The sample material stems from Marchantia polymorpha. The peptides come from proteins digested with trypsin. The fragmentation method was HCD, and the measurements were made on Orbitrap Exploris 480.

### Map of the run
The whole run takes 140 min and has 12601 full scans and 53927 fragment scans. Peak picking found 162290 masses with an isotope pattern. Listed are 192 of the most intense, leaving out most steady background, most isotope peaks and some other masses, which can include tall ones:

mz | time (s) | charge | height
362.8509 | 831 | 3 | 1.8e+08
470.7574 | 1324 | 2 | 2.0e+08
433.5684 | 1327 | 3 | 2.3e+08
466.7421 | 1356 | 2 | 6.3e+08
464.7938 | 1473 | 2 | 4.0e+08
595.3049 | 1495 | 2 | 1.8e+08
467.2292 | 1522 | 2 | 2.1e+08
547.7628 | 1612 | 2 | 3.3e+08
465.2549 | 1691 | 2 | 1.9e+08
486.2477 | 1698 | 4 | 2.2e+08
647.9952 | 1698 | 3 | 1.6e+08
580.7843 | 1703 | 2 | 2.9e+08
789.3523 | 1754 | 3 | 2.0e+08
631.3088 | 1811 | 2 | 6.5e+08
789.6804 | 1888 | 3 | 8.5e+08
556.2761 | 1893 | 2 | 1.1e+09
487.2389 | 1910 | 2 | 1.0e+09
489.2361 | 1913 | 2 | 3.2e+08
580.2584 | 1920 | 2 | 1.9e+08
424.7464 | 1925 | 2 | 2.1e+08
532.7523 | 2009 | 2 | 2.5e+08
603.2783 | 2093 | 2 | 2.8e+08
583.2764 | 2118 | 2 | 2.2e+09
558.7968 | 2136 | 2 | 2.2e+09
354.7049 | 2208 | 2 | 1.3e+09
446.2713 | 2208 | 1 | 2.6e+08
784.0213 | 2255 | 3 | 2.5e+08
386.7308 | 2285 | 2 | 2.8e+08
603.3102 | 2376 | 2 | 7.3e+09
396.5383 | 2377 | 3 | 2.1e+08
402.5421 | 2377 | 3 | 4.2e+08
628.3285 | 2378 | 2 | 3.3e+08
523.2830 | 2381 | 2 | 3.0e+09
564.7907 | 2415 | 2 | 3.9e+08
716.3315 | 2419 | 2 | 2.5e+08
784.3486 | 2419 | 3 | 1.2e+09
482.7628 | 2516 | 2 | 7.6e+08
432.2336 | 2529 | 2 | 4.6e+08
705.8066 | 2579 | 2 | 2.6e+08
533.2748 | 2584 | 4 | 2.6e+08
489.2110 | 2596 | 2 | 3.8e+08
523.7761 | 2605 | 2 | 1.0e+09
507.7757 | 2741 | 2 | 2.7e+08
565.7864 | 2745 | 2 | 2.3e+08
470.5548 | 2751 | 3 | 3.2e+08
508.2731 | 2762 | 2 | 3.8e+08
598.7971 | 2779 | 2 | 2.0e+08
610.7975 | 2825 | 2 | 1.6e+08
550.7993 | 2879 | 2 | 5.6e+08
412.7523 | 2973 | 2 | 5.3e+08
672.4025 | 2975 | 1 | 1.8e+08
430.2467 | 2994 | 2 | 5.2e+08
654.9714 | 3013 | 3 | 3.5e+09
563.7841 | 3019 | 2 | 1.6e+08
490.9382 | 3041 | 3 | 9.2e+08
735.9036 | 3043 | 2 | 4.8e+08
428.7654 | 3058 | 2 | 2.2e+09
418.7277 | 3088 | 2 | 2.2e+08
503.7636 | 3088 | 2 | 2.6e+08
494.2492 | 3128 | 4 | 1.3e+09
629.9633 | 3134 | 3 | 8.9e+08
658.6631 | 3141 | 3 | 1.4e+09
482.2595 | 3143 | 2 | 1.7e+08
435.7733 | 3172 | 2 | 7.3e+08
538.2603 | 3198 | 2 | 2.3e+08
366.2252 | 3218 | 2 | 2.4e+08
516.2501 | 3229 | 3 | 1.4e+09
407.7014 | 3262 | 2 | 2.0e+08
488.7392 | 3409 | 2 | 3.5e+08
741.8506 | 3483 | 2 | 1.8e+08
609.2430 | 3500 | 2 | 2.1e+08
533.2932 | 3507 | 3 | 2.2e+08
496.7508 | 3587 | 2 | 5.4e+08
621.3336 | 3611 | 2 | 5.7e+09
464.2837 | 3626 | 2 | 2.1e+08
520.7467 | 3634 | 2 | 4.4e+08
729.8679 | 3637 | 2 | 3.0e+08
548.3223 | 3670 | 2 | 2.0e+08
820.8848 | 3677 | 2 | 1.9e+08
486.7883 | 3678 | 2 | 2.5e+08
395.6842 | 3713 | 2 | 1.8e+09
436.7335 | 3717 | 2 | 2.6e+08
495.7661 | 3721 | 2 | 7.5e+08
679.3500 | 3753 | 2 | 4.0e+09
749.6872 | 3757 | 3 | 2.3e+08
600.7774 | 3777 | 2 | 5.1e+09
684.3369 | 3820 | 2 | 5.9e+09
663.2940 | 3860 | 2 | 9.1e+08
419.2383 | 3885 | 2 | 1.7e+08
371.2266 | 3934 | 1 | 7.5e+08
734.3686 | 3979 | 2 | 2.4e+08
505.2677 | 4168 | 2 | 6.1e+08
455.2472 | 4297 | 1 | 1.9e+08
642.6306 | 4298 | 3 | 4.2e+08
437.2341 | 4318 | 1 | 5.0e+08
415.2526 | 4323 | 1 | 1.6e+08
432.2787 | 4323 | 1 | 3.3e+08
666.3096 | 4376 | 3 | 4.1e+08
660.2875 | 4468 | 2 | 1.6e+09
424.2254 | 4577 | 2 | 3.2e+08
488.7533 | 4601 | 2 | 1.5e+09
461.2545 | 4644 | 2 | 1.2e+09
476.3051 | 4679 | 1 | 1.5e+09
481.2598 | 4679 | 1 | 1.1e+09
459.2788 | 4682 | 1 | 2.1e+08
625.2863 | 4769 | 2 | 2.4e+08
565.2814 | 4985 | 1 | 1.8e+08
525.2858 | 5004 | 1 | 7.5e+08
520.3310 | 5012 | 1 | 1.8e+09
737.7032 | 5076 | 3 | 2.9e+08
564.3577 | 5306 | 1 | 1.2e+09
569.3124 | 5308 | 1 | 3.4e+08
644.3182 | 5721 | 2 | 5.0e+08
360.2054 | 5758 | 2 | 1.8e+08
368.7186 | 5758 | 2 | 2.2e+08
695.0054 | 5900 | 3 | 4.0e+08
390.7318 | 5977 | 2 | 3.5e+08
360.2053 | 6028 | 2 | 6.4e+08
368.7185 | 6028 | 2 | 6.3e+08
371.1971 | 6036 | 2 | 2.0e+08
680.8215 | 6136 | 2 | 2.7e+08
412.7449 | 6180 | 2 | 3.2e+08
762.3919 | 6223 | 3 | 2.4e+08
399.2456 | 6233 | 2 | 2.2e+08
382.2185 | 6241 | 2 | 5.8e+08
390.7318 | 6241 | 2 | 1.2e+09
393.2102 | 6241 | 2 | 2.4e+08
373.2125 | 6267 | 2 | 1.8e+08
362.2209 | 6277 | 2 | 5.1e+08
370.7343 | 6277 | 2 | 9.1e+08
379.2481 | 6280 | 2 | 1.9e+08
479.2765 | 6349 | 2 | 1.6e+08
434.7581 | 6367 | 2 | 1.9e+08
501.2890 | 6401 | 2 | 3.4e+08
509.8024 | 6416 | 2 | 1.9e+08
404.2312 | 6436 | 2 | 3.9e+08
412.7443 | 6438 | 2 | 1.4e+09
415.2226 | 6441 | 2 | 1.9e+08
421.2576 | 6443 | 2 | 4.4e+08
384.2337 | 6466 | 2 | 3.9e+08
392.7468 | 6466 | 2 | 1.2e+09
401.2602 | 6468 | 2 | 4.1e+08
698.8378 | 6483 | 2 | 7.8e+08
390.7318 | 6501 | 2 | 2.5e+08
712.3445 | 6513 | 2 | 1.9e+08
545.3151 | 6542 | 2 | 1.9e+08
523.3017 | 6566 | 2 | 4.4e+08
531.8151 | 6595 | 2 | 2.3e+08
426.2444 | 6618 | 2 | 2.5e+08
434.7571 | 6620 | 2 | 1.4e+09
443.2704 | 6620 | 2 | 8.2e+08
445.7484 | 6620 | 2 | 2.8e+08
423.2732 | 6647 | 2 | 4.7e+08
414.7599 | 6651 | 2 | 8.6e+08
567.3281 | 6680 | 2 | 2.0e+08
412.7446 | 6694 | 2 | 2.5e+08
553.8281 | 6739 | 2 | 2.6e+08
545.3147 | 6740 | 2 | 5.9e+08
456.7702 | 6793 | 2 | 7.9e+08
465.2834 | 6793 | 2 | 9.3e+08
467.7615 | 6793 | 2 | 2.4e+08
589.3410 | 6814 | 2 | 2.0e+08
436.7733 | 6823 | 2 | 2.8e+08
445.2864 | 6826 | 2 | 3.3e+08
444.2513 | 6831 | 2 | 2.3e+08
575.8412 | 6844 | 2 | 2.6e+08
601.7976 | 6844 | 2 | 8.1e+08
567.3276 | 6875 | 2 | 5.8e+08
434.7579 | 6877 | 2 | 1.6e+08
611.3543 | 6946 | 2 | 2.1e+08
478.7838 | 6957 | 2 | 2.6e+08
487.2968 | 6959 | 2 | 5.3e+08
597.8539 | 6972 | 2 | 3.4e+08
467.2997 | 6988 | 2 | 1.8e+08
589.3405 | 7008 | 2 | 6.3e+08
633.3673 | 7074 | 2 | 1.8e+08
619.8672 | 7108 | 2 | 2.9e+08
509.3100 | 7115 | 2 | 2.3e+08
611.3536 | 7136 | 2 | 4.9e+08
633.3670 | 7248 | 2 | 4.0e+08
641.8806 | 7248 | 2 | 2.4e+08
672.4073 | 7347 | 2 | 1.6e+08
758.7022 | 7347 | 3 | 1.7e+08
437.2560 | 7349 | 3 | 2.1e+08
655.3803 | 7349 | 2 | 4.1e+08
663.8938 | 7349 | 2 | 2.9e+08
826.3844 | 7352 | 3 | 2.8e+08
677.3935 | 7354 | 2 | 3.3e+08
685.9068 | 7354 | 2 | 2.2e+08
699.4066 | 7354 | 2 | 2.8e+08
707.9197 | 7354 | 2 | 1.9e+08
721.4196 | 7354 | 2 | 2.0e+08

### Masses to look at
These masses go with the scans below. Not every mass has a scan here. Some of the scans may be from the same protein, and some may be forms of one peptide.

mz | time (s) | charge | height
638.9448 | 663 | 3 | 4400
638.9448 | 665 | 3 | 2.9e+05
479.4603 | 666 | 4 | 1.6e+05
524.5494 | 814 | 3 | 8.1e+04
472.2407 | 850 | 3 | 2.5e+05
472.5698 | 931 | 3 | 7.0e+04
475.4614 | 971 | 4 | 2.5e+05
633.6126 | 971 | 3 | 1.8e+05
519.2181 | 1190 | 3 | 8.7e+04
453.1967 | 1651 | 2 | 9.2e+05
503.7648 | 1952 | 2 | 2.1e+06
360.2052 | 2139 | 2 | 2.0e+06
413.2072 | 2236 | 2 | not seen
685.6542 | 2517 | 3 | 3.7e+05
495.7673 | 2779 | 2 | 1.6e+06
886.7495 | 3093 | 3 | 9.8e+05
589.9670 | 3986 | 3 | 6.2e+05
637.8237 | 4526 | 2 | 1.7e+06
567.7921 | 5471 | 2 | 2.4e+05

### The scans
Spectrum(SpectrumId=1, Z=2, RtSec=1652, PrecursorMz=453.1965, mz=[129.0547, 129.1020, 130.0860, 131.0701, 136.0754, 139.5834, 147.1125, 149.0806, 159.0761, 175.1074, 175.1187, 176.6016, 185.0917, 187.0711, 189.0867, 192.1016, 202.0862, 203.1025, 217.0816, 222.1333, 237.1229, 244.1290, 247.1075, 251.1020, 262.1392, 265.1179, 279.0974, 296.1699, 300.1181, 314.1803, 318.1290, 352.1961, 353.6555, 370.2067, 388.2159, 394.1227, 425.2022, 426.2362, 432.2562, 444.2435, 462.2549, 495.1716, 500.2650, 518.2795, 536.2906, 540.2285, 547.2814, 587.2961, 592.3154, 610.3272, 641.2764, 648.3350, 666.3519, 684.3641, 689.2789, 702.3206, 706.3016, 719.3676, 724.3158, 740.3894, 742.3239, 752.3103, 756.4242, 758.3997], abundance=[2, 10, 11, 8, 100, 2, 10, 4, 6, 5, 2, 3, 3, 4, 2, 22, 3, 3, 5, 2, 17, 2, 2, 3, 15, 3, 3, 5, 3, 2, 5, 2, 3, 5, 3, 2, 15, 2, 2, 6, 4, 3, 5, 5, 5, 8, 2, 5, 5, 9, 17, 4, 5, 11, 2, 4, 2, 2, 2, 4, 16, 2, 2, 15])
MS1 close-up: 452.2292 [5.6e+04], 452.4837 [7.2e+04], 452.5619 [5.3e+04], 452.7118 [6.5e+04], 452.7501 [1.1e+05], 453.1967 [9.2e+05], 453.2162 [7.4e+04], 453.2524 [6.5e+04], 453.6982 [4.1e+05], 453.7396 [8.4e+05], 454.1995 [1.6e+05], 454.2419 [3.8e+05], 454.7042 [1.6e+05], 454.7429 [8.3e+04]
Fragment matches:
* 129.1020 = y1-H2O
* 130.0860 = y1-NH3
* 136.0754 = Imm-Y
* 147.1125 = y1
* 175.1074 = internal TT-CO
* 185.0917 = internal TT-H2O
* 189.0867 = internal TD-CO
* 203.1025 = internal TT
* 217.0816 = internal TD
* 237.1229 = a2
* 244.1290 = y2-H2O
* 247.1075 = b2-H2O
* 251.1020 = internal DY-CO
* 262.1392 = y2
* 265.1179 = b2
* 279.0974 = internal DY
* 300.1181 = internal TTD-H2O
* 318.1290 = internal TTD
* 394.1227 = internal DYD
* 425.2022 = y3
* 495.1716 = internal TDYD
* 540.2285 = y4
* 641.2764 = y5
* 724.3158 = y6-H2O
* 742.3239 = y6
Peptide candidates:
#1 YTTDYDK, probability 99%
From: Chlorophyll a-b binding protein, chloroplastic (AXG93_3457s1140, A0A176VZD6)

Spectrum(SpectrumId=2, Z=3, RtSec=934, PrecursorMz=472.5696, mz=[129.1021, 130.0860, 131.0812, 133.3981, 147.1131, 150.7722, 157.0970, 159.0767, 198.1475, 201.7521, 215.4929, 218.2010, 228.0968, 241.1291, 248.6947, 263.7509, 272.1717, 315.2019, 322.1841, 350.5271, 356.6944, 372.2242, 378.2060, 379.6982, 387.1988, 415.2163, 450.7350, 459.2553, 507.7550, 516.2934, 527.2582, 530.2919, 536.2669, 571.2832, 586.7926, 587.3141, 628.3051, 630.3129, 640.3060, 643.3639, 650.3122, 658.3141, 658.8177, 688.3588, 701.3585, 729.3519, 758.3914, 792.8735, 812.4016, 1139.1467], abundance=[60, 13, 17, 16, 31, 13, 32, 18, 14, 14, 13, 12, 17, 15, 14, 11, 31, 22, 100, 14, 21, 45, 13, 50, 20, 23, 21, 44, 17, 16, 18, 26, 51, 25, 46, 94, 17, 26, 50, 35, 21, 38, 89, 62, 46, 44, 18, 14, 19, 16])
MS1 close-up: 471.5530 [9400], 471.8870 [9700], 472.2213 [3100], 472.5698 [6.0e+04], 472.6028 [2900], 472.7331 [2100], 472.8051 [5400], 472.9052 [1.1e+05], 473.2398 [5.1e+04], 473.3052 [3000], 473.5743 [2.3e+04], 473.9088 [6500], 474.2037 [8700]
Fragment matches:
* 129.1021 = a2
* 131.0812 = internal TG-CO
* 157.0970 = b2
* 159.0767 = internal TG
* 272.1717 = y2
* 322.1841 = y5++
* 379.6982 = y6++
* 415.2163 = y7++
* 450.7350 = y8++
* 507.7550 = y9++
* 527.2582 = y10-H2O++
* 536.2669 = y10++
* 586.7926 = y11++
* 630.3129 = y12++
* 640.3060 = b8-H2O
* 643.3639 = y5
* 658.3141 = b8
* 658.8177 = y13++
* 758.3914 = y6
* 812.4016 = y7-NH3
Peptide candidates:
#1 VGSTGNAAN[Deamidated]NTRPR, probability 98%
From: Uncharacterized protein (Mp_6g09950, A0AAF6BQF0)

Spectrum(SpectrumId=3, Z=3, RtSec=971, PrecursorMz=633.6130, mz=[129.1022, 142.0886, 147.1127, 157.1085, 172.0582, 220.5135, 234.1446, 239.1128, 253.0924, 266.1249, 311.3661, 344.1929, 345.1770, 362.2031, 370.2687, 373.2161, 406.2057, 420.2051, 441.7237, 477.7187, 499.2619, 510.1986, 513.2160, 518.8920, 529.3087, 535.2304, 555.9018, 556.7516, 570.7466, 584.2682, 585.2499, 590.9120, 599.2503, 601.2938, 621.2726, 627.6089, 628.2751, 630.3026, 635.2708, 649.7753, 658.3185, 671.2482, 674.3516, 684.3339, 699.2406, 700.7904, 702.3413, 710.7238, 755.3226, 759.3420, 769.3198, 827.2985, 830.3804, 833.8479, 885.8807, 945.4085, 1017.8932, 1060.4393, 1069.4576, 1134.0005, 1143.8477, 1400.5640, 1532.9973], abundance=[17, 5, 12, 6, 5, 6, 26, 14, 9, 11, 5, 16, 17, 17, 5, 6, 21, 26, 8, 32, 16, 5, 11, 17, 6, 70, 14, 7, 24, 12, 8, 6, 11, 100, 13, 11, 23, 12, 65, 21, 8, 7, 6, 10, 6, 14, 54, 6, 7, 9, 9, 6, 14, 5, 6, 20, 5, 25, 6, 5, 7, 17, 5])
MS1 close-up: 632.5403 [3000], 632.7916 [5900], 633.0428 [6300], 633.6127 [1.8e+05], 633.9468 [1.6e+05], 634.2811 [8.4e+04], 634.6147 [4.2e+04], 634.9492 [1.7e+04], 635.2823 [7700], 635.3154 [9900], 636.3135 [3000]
Fragment matches:
* 129.1022 = y1-H2O
* 147.1127 = y1
* 234.1446 = y2
* 239.1128 = internal TH
* 253.0924 = internal HD
* 266.1249 = internal HQ
* 344.1929 = y3-H2O
* 345.1770 = y3-NH3
* 362.2031 = y3
* 420.2051 = b7++
* 477.7187 = b8++
* 499.2619 = y4
* 535.2304 = b9++
* 570.7466 = b10++
* 584.2682 = b5-NH3
* 599.2503 = y10++
* 601.2938 = b5
* 627.6089 = precursor-H2O+++
* 630.3026 = y5
* 635.2708 = b11++
* 649.7753 = y11++
* 684.3339 = b6-H2O
* 700.7904 = b12++
* 702.3413 = b6
* 759.3420 = y6
* 769.3198 = b13++
* 830.3804 = y7
* 945.4085 = y8
* 1060.4393 = y9
* 1069.4576 = b9
* 1400.5640 = b12
Peptide candidates:
#1 RVTEDTHDDAEMHQSK, probability 99%
From: Uncharacterized protein (Mp_6g09950, A0AAF6BQF0)

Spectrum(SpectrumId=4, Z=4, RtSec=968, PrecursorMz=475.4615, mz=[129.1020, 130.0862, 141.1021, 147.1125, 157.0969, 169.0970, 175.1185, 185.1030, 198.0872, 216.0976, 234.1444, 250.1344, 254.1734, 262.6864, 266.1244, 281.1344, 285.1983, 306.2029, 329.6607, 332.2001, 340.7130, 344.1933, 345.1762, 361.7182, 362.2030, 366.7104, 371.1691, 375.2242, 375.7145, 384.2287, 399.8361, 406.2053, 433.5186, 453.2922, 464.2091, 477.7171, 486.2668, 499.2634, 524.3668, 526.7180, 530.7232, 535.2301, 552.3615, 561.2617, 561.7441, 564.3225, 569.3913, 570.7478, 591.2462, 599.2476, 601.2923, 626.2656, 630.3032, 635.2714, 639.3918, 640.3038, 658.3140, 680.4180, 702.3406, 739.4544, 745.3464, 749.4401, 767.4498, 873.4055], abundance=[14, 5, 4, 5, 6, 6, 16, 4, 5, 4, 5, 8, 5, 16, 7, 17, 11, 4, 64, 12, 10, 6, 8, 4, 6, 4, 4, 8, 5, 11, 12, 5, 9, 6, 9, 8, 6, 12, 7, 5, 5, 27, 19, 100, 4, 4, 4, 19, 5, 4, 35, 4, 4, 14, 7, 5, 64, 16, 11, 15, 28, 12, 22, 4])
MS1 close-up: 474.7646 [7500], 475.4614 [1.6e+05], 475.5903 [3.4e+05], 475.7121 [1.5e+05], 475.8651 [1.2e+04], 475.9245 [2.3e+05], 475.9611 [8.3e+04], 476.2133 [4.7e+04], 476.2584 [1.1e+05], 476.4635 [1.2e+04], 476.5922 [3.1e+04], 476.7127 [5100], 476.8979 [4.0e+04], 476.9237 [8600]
Same neutral mass as scan 3, in a different charge state and at about the same time. Recurring here: scan 3's b10++, b11++, y1, y2, y3, y4, y5 and y10++.
Fragment matches:
* 129.1020 = y1-H2O
* 130.0862 = y1-NH3
* 147.1125 = y1
* 234.1444 = y2
* 250.1344 = y4++
* 344.1933 = y3-H2O
* 345.1762 = y3-NH3
* 362.2030 = y3
* 371.1691 = y6-H2O++
* 399.8361 = y10+++
* 433.5186 = y11+++
* 477.7171 = b8++
* 486.2668 = b4
* 499.2634 = y4
* 526.7180 = b9-NH3++
* 530.7232 = y9++
* 535.2301 = b9++
* 561.7441 = b10-H2O++
* 570.7478 = b10++
* 599.2476 = y10++
* 601.2923 = b5
* 626.2656 = b11-H2O++
* 630.3032 = y5
* 635.2714 = b11++
* 702.3406 = b6
Peptide candidates:
#1 RVTEDTHDDAEMHQSK, probability 99%
From: Uncharacterized protein (Mp_6g09950, A0AAF6BQF0)
Probable co-eluting peptide: KRPAVQSPPSSDR (3+, m/z 475.59): y1 175.1185, b4 453.2922, y4 464.2091, b5 552.3615, y5 561.2617, y6 658.3140, b6 680.4180, y7 745.3464, b7 767.4498, y8 873.4055

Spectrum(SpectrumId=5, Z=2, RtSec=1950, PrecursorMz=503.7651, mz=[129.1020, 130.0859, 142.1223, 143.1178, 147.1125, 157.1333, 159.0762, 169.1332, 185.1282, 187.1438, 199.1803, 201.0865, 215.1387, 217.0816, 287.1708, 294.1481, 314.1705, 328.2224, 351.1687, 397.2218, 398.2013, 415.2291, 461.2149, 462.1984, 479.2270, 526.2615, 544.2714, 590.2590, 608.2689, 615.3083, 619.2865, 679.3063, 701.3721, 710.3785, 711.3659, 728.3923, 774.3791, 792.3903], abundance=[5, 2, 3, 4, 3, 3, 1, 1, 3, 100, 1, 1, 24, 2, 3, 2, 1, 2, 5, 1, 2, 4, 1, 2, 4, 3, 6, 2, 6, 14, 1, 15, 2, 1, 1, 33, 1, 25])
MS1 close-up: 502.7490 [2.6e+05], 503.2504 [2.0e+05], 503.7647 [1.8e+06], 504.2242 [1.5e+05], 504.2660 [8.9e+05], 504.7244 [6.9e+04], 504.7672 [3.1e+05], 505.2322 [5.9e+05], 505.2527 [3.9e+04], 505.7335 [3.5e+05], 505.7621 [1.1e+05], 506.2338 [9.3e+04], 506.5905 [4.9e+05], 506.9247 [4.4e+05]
Fragment matches:
* 129.1020 = y1-H2O
* 130.0859 = y1-NH3
* 147.1125 = y1
* 157.1333 = internal LA-CO
* 185.1282 = internal LA
* 187.1438 = a2
* 201.0865 = internal AE
* 215.1387 = b2
* 287.1708 = y3-CH4SO
* 294.1481 = y2
* 314.1705 = internal LAE
* 328.2224 = b3
* 351.1687 = y3
* 415.2291 = y4-CH4SO
* 461.2149 = y4-H2O
* 462.1984 = y4-NH3
* 479.2270 = y4
* 544.2714 = y5-CH4SO
* 590.2590 = y5-H2O
* 608.2689 = y5
* 615.3083 = y6-CH4SO
* 679.3063 = y6
* 728.3923 = y7-CH4SO
* 774.3791 = y7-H2O
* 792.3903 = y7
Peptide candidates:
#1 TILAEQGM[Oxidation]K, probability 99%
From: Uncharacterized protein (AXG93_4831s1300, A0A176W8F7)

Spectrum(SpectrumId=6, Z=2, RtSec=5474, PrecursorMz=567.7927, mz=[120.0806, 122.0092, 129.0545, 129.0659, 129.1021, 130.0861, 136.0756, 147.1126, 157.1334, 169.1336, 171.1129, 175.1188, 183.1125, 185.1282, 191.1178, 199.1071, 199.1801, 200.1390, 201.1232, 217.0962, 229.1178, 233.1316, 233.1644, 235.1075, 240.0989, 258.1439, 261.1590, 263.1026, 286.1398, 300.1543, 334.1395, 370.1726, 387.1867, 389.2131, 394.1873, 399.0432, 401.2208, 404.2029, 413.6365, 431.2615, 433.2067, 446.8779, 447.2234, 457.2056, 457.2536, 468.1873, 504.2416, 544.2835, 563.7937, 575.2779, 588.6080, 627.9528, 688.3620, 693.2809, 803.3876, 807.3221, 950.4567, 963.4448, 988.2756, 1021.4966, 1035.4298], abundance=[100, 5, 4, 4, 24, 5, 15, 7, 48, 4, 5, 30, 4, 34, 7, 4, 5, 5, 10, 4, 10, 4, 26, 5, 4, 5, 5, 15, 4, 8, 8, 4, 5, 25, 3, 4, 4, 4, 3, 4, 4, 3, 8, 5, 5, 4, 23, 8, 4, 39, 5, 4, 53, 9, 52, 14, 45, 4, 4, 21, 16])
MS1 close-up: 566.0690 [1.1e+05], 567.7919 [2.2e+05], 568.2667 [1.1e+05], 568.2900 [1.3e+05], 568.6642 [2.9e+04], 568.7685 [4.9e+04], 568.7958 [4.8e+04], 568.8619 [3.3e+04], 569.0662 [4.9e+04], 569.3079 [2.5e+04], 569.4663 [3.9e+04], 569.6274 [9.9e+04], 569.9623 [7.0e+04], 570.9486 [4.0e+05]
Fragment matches:
* 120.0806 = Imm-F
* 157.1334 = a2
* 175.1188 = y1
* 185.1282 = b2
* 201.1232 = internal DL-CO
* 229.1178 = internal DL
* 235.1075 = internal FD-CO
* 263.1026 = internal FD
* 286.1398 = internal ADV
* 300.1543 = internal DLA
* 334.1395 = internal AFD
* 389.2131 = y3
* 447.2234 = b4
* 504.2416 = y4
* 575.2779 = y5
* 688.3620 = y6
* 803.3876 = y7
* 950.4567 = y8
* 1021.4966 = y9
Peptide candidates:
#1 LAFDLADVDR, probability 99%
From: EF-hand domain-containing protein (AXG93_4363s1070, A0A176W2J9)

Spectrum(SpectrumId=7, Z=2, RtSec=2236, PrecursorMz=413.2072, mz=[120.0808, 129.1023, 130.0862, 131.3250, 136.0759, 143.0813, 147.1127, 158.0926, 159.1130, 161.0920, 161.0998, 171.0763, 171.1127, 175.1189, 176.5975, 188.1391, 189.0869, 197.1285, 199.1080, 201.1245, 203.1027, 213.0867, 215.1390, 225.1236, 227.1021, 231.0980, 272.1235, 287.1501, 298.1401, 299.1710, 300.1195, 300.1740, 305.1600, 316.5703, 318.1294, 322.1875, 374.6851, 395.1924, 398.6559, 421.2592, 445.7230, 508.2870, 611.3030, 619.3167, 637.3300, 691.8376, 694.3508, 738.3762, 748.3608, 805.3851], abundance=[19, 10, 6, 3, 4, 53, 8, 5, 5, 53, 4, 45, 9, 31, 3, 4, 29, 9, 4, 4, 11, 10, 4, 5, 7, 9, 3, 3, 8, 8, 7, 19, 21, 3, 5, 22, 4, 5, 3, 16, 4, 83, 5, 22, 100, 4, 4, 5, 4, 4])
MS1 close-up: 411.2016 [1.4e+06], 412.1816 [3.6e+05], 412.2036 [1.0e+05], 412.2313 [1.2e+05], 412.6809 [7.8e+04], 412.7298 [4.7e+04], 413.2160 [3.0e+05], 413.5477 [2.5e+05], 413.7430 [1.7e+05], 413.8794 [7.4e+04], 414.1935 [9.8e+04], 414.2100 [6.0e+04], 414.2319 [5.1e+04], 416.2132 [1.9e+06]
Fragment matches:
* 120.0808 = Imm-F
* 158.0926 = y1-NH3
* 161.0920 = a2
* 171.0763 = b2-H2O
* 175.1189 = y1
* 189.0869 = b2
* 203.1027 = internal TE-CO
* 213.0867 = internal TE-H2O
* 231.0980 = internal TE
* 300.1195 = b3-H2O
* 305.1600 = y2-NH3
* 318.1294 = b3
* 322.1875 = y2
* 421.2592 = y3
* 508.2870 = y4
* 619.3167 = y5-H2O
* 637.3300 = y5
* 738.3762 = y6
Peptide candidates:
#1 STESVFR, probability 99%
From: VPS9 domain-containing protein (AXG93_4875s1520, A0A176WQ45)

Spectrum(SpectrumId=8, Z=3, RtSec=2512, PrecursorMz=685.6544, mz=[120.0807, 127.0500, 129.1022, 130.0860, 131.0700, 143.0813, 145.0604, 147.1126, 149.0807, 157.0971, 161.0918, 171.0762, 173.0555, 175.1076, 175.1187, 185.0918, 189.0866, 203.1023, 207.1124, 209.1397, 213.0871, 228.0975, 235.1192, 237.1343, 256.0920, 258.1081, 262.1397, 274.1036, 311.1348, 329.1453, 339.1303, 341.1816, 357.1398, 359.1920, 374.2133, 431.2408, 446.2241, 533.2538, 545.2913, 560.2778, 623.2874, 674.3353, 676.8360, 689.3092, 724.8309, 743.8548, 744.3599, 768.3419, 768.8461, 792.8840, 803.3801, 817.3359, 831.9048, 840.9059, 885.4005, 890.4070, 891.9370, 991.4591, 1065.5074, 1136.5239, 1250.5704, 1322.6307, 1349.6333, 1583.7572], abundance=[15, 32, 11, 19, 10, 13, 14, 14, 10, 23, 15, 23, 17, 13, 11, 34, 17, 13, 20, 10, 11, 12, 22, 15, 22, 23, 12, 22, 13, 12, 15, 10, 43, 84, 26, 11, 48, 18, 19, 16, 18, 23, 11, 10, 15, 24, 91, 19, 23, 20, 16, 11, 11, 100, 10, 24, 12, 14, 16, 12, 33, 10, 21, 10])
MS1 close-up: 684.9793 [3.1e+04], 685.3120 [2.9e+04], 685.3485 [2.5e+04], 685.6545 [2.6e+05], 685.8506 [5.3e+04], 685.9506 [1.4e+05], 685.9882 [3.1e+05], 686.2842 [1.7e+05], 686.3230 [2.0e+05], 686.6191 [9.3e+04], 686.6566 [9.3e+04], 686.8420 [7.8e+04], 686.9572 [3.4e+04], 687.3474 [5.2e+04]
Fragment matches:
* 129.1022 = y1-H2O
* 130.0860 = y1-NH3
* 145.0604 = a2
* 147.1126 = y1
* 157.0971 = internal VG
* 161.0918 = internal TS-CO
* 171.0762 = internal TS-H2O
* 173.0555 = b2
* 175.1076 = internal TT-CO
* 185.0918 = internal SP
* 189.0866 = internal TS
* 203.1023 = internal TT
* 209.1397 = internal HV-CO
* 213.0871 = internal PD
* 235.1192 = internal PH
* 237.1343 = internal HV
* 256.0920 = b3-H2O
* 262.1397 = y2
* 274.1036 = b3
* 341.1816 = y3-H2O
* 357.1398 = b4-H2O
* 359.1920 = y3
* 431.2408 = internal PPHV
* 446.2241 = y4
* 545.2913 = y5
* 674.3353 = y6
* 743.8548 = y14++
* 803.3801 = y7
* 831.9048 = y16-H2O++
* 840.9059 = y16++
* 890.4070 = y8
* 991.4591 = y9
* 1250.5704 = y12
* 1349.6333 = y13
* 1583.7572 = y15
Peptide candidates:
#1 GDTTPPHVGTTTSEEVSPDK, probability 99%
From: VPS9 domain-containing protein (AXG93_4875s1520, A0A176WQ45)

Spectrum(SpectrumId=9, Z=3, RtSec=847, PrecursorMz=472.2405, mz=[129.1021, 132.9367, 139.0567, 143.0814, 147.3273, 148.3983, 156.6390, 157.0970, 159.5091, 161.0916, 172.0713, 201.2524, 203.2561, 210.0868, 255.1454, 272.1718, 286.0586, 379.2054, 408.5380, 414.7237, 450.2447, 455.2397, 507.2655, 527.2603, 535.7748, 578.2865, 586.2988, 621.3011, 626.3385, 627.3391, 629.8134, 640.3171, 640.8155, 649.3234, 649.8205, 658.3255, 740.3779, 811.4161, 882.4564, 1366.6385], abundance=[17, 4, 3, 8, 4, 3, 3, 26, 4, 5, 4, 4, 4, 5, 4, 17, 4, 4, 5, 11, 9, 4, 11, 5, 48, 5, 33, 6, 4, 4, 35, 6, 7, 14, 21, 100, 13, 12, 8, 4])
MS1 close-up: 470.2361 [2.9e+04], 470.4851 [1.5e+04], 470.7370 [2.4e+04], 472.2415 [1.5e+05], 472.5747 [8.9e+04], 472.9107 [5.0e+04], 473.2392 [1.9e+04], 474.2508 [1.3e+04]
Compared with scan 2, the neutral mass is about 0.99 Da lighter. Recurring here: that scan's b2 and y2. Moved by the same mass, divided by the ion's charge: that scan's y6++ to 379.2054, y7++ to 414.7237, y8++ to 450.2447, y9++ to 507.2655, y10++ to 535.7748.
Fragment matches:
* 129.1021 = a2
* 143.0814 = internal AA
* 157.0970 = b2
* 172.0713 = internal GN
* 255.1454 = y2-NH3
* 272.1718 = y2
* 379.2054 = y6++
* 414.7237 = y7++
* 450.2447 = y8++
* 507.2655 = y9++
* 527.2603 = y10-NH3++
* 535.7748 = y10++
* 586.2988 = y11++
* 621.3011 = y12-NH3++
* 626.3385 = y5-NH3
* 629.8134 = y12++
* 649.3234 = y13-H2O++
* 649.8205 = y13-NH3++
* 740.3779 = y6-NH3
* 811.4161 = y7-NH3
* 882.4564 = y8-NH3
Peptide candidates:
#1 VGSTGNAANNTRPR, probability 99%
From: Uncharacterized protein (Mp_6g09950, A0AAF6BQF0)

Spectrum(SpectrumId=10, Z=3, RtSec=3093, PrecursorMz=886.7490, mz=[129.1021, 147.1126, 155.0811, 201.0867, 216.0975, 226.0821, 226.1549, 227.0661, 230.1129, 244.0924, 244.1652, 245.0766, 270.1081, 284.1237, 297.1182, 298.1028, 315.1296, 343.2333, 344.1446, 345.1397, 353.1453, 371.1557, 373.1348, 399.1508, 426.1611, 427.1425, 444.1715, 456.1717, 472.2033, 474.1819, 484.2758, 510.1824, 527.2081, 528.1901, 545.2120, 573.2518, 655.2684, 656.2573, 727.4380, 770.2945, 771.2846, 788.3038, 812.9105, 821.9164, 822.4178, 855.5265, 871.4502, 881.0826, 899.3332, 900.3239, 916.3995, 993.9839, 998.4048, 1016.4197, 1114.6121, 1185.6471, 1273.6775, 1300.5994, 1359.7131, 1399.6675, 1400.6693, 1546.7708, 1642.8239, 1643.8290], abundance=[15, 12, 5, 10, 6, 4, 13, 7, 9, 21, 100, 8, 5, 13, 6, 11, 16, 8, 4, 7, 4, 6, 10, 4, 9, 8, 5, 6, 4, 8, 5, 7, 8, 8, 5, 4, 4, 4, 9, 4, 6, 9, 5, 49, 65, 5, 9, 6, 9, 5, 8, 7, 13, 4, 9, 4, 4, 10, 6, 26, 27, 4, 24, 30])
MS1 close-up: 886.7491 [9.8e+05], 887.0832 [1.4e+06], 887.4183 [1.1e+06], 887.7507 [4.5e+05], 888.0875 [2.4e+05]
Fragment matches:
* 129.1021 = y1-H2O
* 147.1126 = y1
* 155.0811 = internal PG
* 201.0867 = internal AE
* 216.0975 = a2
* 226.0821 = b2-H2O
* 226.1549 = y2-H2O
* 227.0661 = b2-NH3
* 230.1129 = internal TQ
* 244.0924 = b2
* 244.1652 = y2
* 245.0766 = internal DE
* 284.1237 = internal PGE
* 297.1182 = b3-H2O
* 298.1028 = b3-NH3
* 315.1296 = b3
* 343.2333 = y3
* 344.1446 = internal DEV
* 345.1397 = internal TQD
* 371.1557 = internal PGES
* 373.1348 = internal QDE
* 426.1611 = b4-H2O
* 427.1425 = b4-NH3
* 444.1715 = b4
* 472.2033 = internal QDEV
* 474.1819 = internal ETQD
* 484.2758 = internal PSTVV
* 527.2081 = b5-H2O
* 528.1901 = b5-NH3
* 655.2684 = b6-H2O
* 656.2573 = b6-NH3
* 727.4380 = y7
* 770.2945 = b7-H2O
* 771.2846 = b7-NH3
* 788.3038 = b7
* 812.9105 = y17-H2O++
* 821.9164 = y17++
* 822.4178 = y17++ 13C
* 855.5265 = y8
* 871.4502 = y18++
* 899.3332 = b8-H2O
* 900.3239 = b8-NH3
* 998.4048 = b9-H2O
* 1016.4197 = b9
* 1114.6121 = y11
* 1185.6471 = y12
* 1359.7131 = y14
* 1642.8239 = y17
* 1643.8290 = y17 13C
Peptide candidates:
#1 QDAETQDEVPGESSAGSDKPSTVVPK, probability 99%
From: VPS9 domain-containing protein (AXG93_4875s1520, A0A176WQ45)

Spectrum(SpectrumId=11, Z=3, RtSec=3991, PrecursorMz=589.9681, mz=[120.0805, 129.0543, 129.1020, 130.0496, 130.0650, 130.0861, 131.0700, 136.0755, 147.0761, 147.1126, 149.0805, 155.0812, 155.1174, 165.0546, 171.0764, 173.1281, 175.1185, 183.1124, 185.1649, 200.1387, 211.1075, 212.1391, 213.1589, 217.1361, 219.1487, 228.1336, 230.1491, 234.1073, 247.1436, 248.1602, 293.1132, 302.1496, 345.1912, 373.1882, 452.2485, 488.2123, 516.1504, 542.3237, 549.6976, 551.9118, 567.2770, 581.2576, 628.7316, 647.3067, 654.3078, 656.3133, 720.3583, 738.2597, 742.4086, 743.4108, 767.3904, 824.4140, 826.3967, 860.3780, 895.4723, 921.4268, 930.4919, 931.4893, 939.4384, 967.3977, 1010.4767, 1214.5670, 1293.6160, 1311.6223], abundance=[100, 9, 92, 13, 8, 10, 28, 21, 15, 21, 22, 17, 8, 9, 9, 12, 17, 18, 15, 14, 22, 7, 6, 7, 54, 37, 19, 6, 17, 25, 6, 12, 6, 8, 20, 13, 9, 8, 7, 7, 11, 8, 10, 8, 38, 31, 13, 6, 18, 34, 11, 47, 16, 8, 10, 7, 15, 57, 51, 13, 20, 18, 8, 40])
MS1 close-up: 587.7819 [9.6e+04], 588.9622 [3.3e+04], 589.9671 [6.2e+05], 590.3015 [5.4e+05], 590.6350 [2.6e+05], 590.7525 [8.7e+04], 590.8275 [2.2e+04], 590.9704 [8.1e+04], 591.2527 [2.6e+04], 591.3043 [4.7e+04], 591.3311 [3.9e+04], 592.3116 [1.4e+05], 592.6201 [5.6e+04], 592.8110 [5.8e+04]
Fragment matches:
* 120.0805 = Imm-F
* 129.1020 = y1-H2O
* 130.0861 = y1-NH3
* 147.1126 = y1
* 155.0812 = internal PG
* 200.1387 = a2
* 211.1075 = b2-NH3
* 228.1336 = b2
* 230.1491 = y2-H2O
* 248.1602 = y2
* 302.1496 = internal PGF
* 373.1882 = internal PGFA
* 452.2485 = y4
* 488.2123 = internal PGFAN[Deamidated]
* 567.2770 = y5
* 647.3067 = y13-H2O++
* 654.3078 = y6
* 656.3133 = y13++
* 720.3583 = y14++
* 767.3904 = y7
* 824.4140 = y8
* 826.3967 = y16-NH3++
* 921.4268 = y9-H2O
* 939.4384 = y9
* 1010.4767 = y10
* 1214.5670 = y12
* 1293.6160 = y13-H2O
* 1311.6223 = y13
Peptide candidates:
#1 VQTKPGFAN[Deamidated]GLSDGFTK, probability 99%
From: Uncharacterized protein (AXG93_4831s1300, A0A176W8F7)

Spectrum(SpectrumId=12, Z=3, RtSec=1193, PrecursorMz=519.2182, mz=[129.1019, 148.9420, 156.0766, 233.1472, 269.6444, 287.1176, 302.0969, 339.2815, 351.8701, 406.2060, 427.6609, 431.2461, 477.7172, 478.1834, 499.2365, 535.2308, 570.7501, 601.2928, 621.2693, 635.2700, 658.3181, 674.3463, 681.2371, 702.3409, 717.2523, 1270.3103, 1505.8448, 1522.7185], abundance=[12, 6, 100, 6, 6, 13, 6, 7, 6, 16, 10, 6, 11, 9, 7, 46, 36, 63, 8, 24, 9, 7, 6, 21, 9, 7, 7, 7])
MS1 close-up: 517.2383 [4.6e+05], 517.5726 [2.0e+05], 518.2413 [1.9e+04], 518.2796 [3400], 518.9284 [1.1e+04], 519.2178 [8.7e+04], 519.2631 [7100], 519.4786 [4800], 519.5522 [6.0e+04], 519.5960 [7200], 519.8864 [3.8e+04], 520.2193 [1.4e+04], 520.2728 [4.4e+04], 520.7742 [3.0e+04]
Compared with scan 4, the neutral mass is about 343.18 Da lighter. The peaks in common include that scan's b5, b6, b8++, b9++, b10++ and b11++. Shifted by that mass, divided by the ion's charge: that scan's y4 to 156.0766 (y1 here), y5 to 287.1176 (y2 here), y10++ to 427.6609 (y7++ here).
Fragment matches:
* 156.0766 = y1
* 287.1176 = y2
* 302.0969 = internal DDA
* 427.6609 = y7++
* 477.7172 = b8++
* 478.1834 = y8++
* 535.2308 = b9++
* 570.7501 = b10++
* 601.2928 = b5
* 635.2700 = b11++
* 674.3463 = a6
* 702.3409 = b6
* 717.2523 = y6
Peptide candidates:
#1 RVTEDTHDDAEMH, probability 99%
From: Uncharacterized protein (Mp_6g09950, A0AAF6BQF0)

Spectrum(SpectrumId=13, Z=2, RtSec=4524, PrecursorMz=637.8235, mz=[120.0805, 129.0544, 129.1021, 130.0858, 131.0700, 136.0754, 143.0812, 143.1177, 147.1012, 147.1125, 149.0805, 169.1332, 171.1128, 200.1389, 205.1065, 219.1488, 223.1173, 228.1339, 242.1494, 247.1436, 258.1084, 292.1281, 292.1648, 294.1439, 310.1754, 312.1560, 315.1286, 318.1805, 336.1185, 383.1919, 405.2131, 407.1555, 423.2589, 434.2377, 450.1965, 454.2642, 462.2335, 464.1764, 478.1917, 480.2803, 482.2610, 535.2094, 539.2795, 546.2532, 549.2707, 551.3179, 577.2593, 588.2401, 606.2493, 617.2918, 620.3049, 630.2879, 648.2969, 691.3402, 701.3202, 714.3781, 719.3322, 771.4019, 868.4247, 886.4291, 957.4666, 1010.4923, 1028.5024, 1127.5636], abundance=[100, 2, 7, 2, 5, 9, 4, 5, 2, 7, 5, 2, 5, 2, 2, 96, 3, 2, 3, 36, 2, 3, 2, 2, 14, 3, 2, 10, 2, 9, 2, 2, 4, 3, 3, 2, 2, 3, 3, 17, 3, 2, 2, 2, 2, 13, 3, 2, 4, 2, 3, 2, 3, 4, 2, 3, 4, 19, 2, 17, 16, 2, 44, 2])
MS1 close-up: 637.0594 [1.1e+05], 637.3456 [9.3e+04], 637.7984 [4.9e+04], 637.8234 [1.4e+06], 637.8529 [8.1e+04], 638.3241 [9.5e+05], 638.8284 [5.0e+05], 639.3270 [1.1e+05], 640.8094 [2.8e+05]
Fragment matches:
* 120.0805 = Imm-F
* 129.1021 = y1-H2O
* 130.0858 = y1-NH3
* 136.0754 = Imm-Y
* 143.0812 = internal AA
* 143.1177 = internal VA-CO
* 147.1125 = y1
* 171.1128 = internal VA
* 219.1488 = a2
* 242.1494 = internal VAA
* 247.1436 = b2
* 258.1084 = internal AAD
* 292.1281 = internal GYA
* 292.1648 = y2-H2O
* 310.1754 = y2
* 315.1286 = internal AADG
* 318.1805 = b3
* 336.1185 = internal DGY
* 405.2131 = internal YAGL
* 407.1555 = internal ADGY
* 423.2589 = y3
* 480.2803 = y4
* 551.3179 = y5
* 714.3781 = y6
* 771.4019 = y7
* 868.4247 = y8-H2O
* 886.4291 = y8
* 957.4666 = y9
* 1010.4923 = y10-H2O
* 1028.5024 = y10
* 1127.5636 = y11
Peptide candidates:
#1 FVAADGYAGLYK, probability 99%
From: Uncharacterized protein (AXG93_4831s1300, A0A176W8F7)

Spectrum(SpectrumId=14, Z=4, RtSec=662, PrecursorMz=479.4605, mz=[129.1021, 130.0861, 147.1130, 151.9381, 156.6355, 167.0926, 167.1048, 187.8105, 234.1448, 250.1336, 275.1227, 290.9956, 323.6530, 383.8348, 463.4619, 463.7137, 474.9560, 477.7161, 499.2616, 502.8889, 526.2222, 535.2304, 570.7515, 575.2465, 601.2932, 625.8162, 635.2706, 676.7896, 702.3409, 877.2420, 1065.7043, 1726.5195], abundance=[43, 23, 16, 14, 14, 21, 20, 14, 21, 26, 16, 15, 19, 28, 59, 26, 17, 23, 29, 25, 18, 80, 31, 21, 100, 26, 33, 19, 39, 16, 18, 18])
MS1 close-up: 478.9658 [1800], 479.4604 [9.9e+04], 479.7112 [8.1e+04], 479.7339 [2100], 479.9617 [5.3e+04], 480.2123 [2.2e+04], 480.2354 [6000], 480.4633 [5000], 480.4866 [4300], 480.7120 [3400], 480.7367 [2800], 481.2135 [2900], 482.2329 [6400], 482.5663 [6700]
Compared with scan 3, the neutral mass is about 16.00 Da heavier. Shared peaks include that scan's b6, b8++, b9++, b10++, b11++, y1, y2 and y4.
Fragment matches:
* 129.1021 = y1-H2O
* 130.0861 = y1-NH3
* 147.1130 = y1
* 167.0926 = y4+++
* 234.1448 = y2
* 250.1336 = y4++
* 323.6530 = y5++
* 463.4619 = precursor-CH4SO++++
* 463.7137 = precursor-CH4SO++++ 13C
* 474.9560 = precursor-H2O++++
* 477.7161 = b8++
* 499.2616 = y4
* 526.2222 = b9-H2O++
* 535.2304 = b9++
* 570.7515 = b10++
* 601.2932 = b5
* 635.2706 = b11++
* 702.3409 = b6
Peptide candidates:
#1 RVTEDTHDDAEM[Oxidation]HQSK, probability 99%
From: Uncharacterized protein (Mp_6g09950, A0AAF6BQF0)

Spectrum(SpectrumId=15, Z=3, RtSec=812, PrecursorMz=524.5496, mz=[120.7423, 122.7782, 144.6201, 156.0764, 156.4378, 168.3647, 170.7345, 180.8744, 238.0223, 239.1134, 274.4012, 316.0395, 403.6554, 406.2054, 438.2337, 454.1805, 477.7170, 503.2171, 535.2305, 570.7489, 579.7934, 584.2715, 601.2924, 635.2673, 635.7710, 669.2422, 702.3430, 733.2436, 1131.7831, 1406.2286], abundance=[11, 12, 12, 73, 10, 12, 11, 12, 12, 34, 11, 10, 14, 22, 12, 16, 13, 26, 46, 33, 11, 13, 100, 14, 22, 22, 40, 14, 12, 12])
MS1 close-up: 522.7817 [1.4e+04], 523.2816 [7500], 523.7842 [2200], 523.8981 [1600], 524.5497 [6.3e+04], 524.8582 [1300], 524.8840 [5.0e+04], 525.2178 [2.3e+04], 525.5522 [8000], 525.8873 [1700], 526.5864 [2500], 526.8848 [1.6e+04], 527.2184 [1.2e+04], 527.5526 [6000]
Compared with scan 12, this peptide measures about 15.99 Da heavier. The peaks in common include scan 12's b5, b6, b8++, b9++, b10++, b11++ and y1. Moved by the same mass: scan 12's y6 to 733.2436.
Fragment matches:
* 156.0764 = y1
* 239.1134 = y2-CH4SO
* 477.7170 = b8++
* 503.2171 = precursor-CH4SO+++
* 535.2305 = b9++
* 570.7489 = b10++
* 584.2715 = b5-NH3
* 601.2924 = b5
* 635.2673 = b11++
* 669.2422 = y6-CH4SO
* 702.3430 = b6
* 733.2436 = y6
Peptide candidates:
#1 RVTEDTHDDAEM[Oxidation]H, probability 99%
From: Uncharacterized protein (Mp_6g09950, A0AAF6BQF0)

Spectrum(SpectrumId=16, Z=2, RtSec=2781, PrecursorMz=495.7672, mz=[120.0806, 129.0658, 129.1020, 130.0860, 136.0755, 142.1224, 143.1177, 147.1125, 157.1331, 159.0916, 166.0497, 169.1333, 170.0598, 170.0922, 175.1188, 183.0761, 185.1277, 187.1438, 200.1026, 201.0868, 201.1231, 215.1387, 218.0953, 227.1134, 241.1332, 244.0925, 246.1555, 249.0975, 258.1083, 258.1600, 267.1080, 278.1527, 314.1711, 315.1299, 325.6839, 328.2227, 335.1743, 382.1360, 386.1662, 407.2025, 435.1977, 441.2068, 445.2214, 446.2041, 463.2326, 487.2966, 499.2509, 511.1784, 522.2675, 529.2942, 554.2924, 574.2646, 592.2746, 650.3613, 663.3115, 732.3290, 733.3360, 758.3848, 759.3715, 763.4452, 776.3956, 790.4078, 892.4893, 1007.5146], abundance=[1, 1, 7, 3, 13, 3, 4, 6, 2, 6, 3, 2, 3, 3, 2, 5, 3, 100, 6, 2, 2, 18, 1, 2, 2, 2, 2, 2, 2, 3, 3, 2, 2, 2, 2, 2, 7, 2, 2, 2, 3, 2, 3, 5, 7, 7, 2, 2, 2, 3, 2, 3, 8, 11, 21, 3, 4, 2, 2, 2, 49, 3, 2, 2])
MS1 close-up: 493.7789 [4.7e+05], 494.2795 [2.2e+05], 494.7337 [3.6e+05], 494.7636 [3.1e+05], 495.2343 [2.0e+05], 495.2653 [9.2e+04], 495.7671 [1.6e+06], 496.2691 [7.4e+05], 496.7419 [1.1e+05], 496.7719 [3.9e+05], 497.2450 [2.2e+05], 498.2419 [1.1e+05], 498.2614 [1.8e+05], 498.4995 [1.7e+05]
Relative to scan 5, the neutral mass is about 16.00 Da lighter. The peaks in common include scan 5's b2, b3 and y1. Moved by the same mass: that scan's y2 to 278.1527, y3 to 335.1743, y4 to 463.2326, y5 to 592.2746, y6 to 663.3115.
Fragment matches:
* 129.1020 = y1-H2O
* 130.0860 = y1-NH3
* 147.1125 = y1
* 157.1331 = internal LA-CO
* 183.0761 = internal AE-H2O
* 185.1277 = internal LA
* 187.1438 = a2
* 201.0868 = internal AE
* 215.1387 = b2
* 258.1083 = internal EQ
* 278.1527 = y2
* 314.1711 = internal LAE
* 315.1299 = internal EQG
* 328.2227 = b3
* 335.1743 = y3
* 386.1662 = internal AEQG
* 445.2214 = y4-H2O
* 446.2041 = y4-NH3
* 463.2326 = y4
* 574.2646 = y5-H2O
* 592.2746 = y5
* 663.3115 = y6
* 758.3848 = y7-H2O
* 759.3715 = y7-NH3
* 776.3956 = y7
Peptide candidates:
#1 TILAEQGMK, probability 99%
From: Uncharacterized protein (AXG93_4831s1300, A0A176W8F7)
Probable co-eluting peptide: AQNMMEHEDEIYSRPK (4+, m/z 495.22): b2 200.1026, y4 487.2966, y5 650.3613, y6 763.4452, y7 892.4893, y8 1007.5146

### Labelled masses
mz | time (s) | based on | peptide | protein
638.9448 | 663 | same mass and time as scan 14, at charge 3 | RVTEDTHDDAEM[Oxidation]HQSK | Uncharacterized protein (A0AAF6BQF0)
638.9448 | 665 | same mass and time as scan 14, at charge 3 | RVTEDTHDDAEM[Oxidation]HQSK | Uncharacterized protein (A0AAF6BQF0)
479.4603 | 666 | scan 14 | RVTEDTHDDAEM[Oxidation]HQSK | Uncharacterized protein (A0AAF6BQF0)
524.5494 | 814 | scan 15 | RVTEDTHDDAEM[Oxidation]H | Uncharacterized protein (A0AAF6BQF0)
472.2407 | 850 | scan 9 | VGSTGNAANNTRPR | Uncharacterized protein (A0AAF6BQF0)
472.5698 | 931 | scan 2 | VGSTGNAAN[Deamidated]NTRPR | Uncharacterized protein (A0AAF6BQF0)
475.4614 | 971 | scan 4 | RVTEDTHDDAEMHQSK | Uncharacterized protein (A0AAF6BQF0)
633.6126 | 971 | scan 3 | RVTEDTHDDAEMHQSK | Uncharacterized protein (A0AAF6BQF0)
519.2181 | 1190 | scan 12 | RVTEDTHDDAEMH | Uncharacterized protein (A0AAF6BQF0)
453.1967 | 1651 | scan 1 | YTTDYDK | Chlorophyll a-b binding protein, chloroplastic (A0A176VZD6)
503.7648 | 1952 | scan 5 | TILAEQGM[Oxidation]K | Uncharacterized protein (A0A176W8F7)
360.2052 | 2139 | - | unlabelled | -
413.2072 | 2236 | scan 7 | STESVFR | VPS9 domain-containing protein (A0A176WQ45)
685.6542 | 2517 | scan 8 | GDTTPPHVGTTTSEEVSPDK | VPS9 domain-containing protein (A0A176WQ45)
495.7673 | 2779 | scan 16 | TILAEQGMK | Uncharacterized protein (A0A176W8F7)
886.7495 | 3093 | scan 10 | QDAETQDEVPGESSAGSDKPSTVVPK | VPS9 domain-containing protein (A0A176WQ45)
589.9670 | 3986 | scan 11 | VQTKPGFAN[Deamidated]GLSDGFTK | Uncharacterized protein (A0A176W8F7)
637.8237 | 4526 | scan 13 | FVAADGYAGLYK | Uncharacterized protein (A0A176W8F7)
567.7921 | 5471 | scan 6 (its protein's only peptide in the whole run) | LAFDLADVDR | EF-hand domain-containing protein (A0A176W2J9) (rests on one peptide)

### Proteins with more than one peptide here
- Scans 2, 3, 4, 9, 12, 14 and 15: 3 peptides of Uncharacterized protein (Mp_6g09950, A0AAF6BQF0). These scans cover residues 4-17 and 565-580 of its 766 residues.
- Scans 5, 11, 13 and 16: 3 peptides of Uncharacterized protein (AXG93_4831s1300, A0A176W8F7). These scans cover residues 138-146 and 219-247 of its 387 residues.
- Scans 7, 8 and 10: 3 peptides of VPS9 domain-containing protein (AXG93_4875s1520, A0A176WQ45). These scans cover residues 62-68, 415-440 and 504-523 of its 605 residues.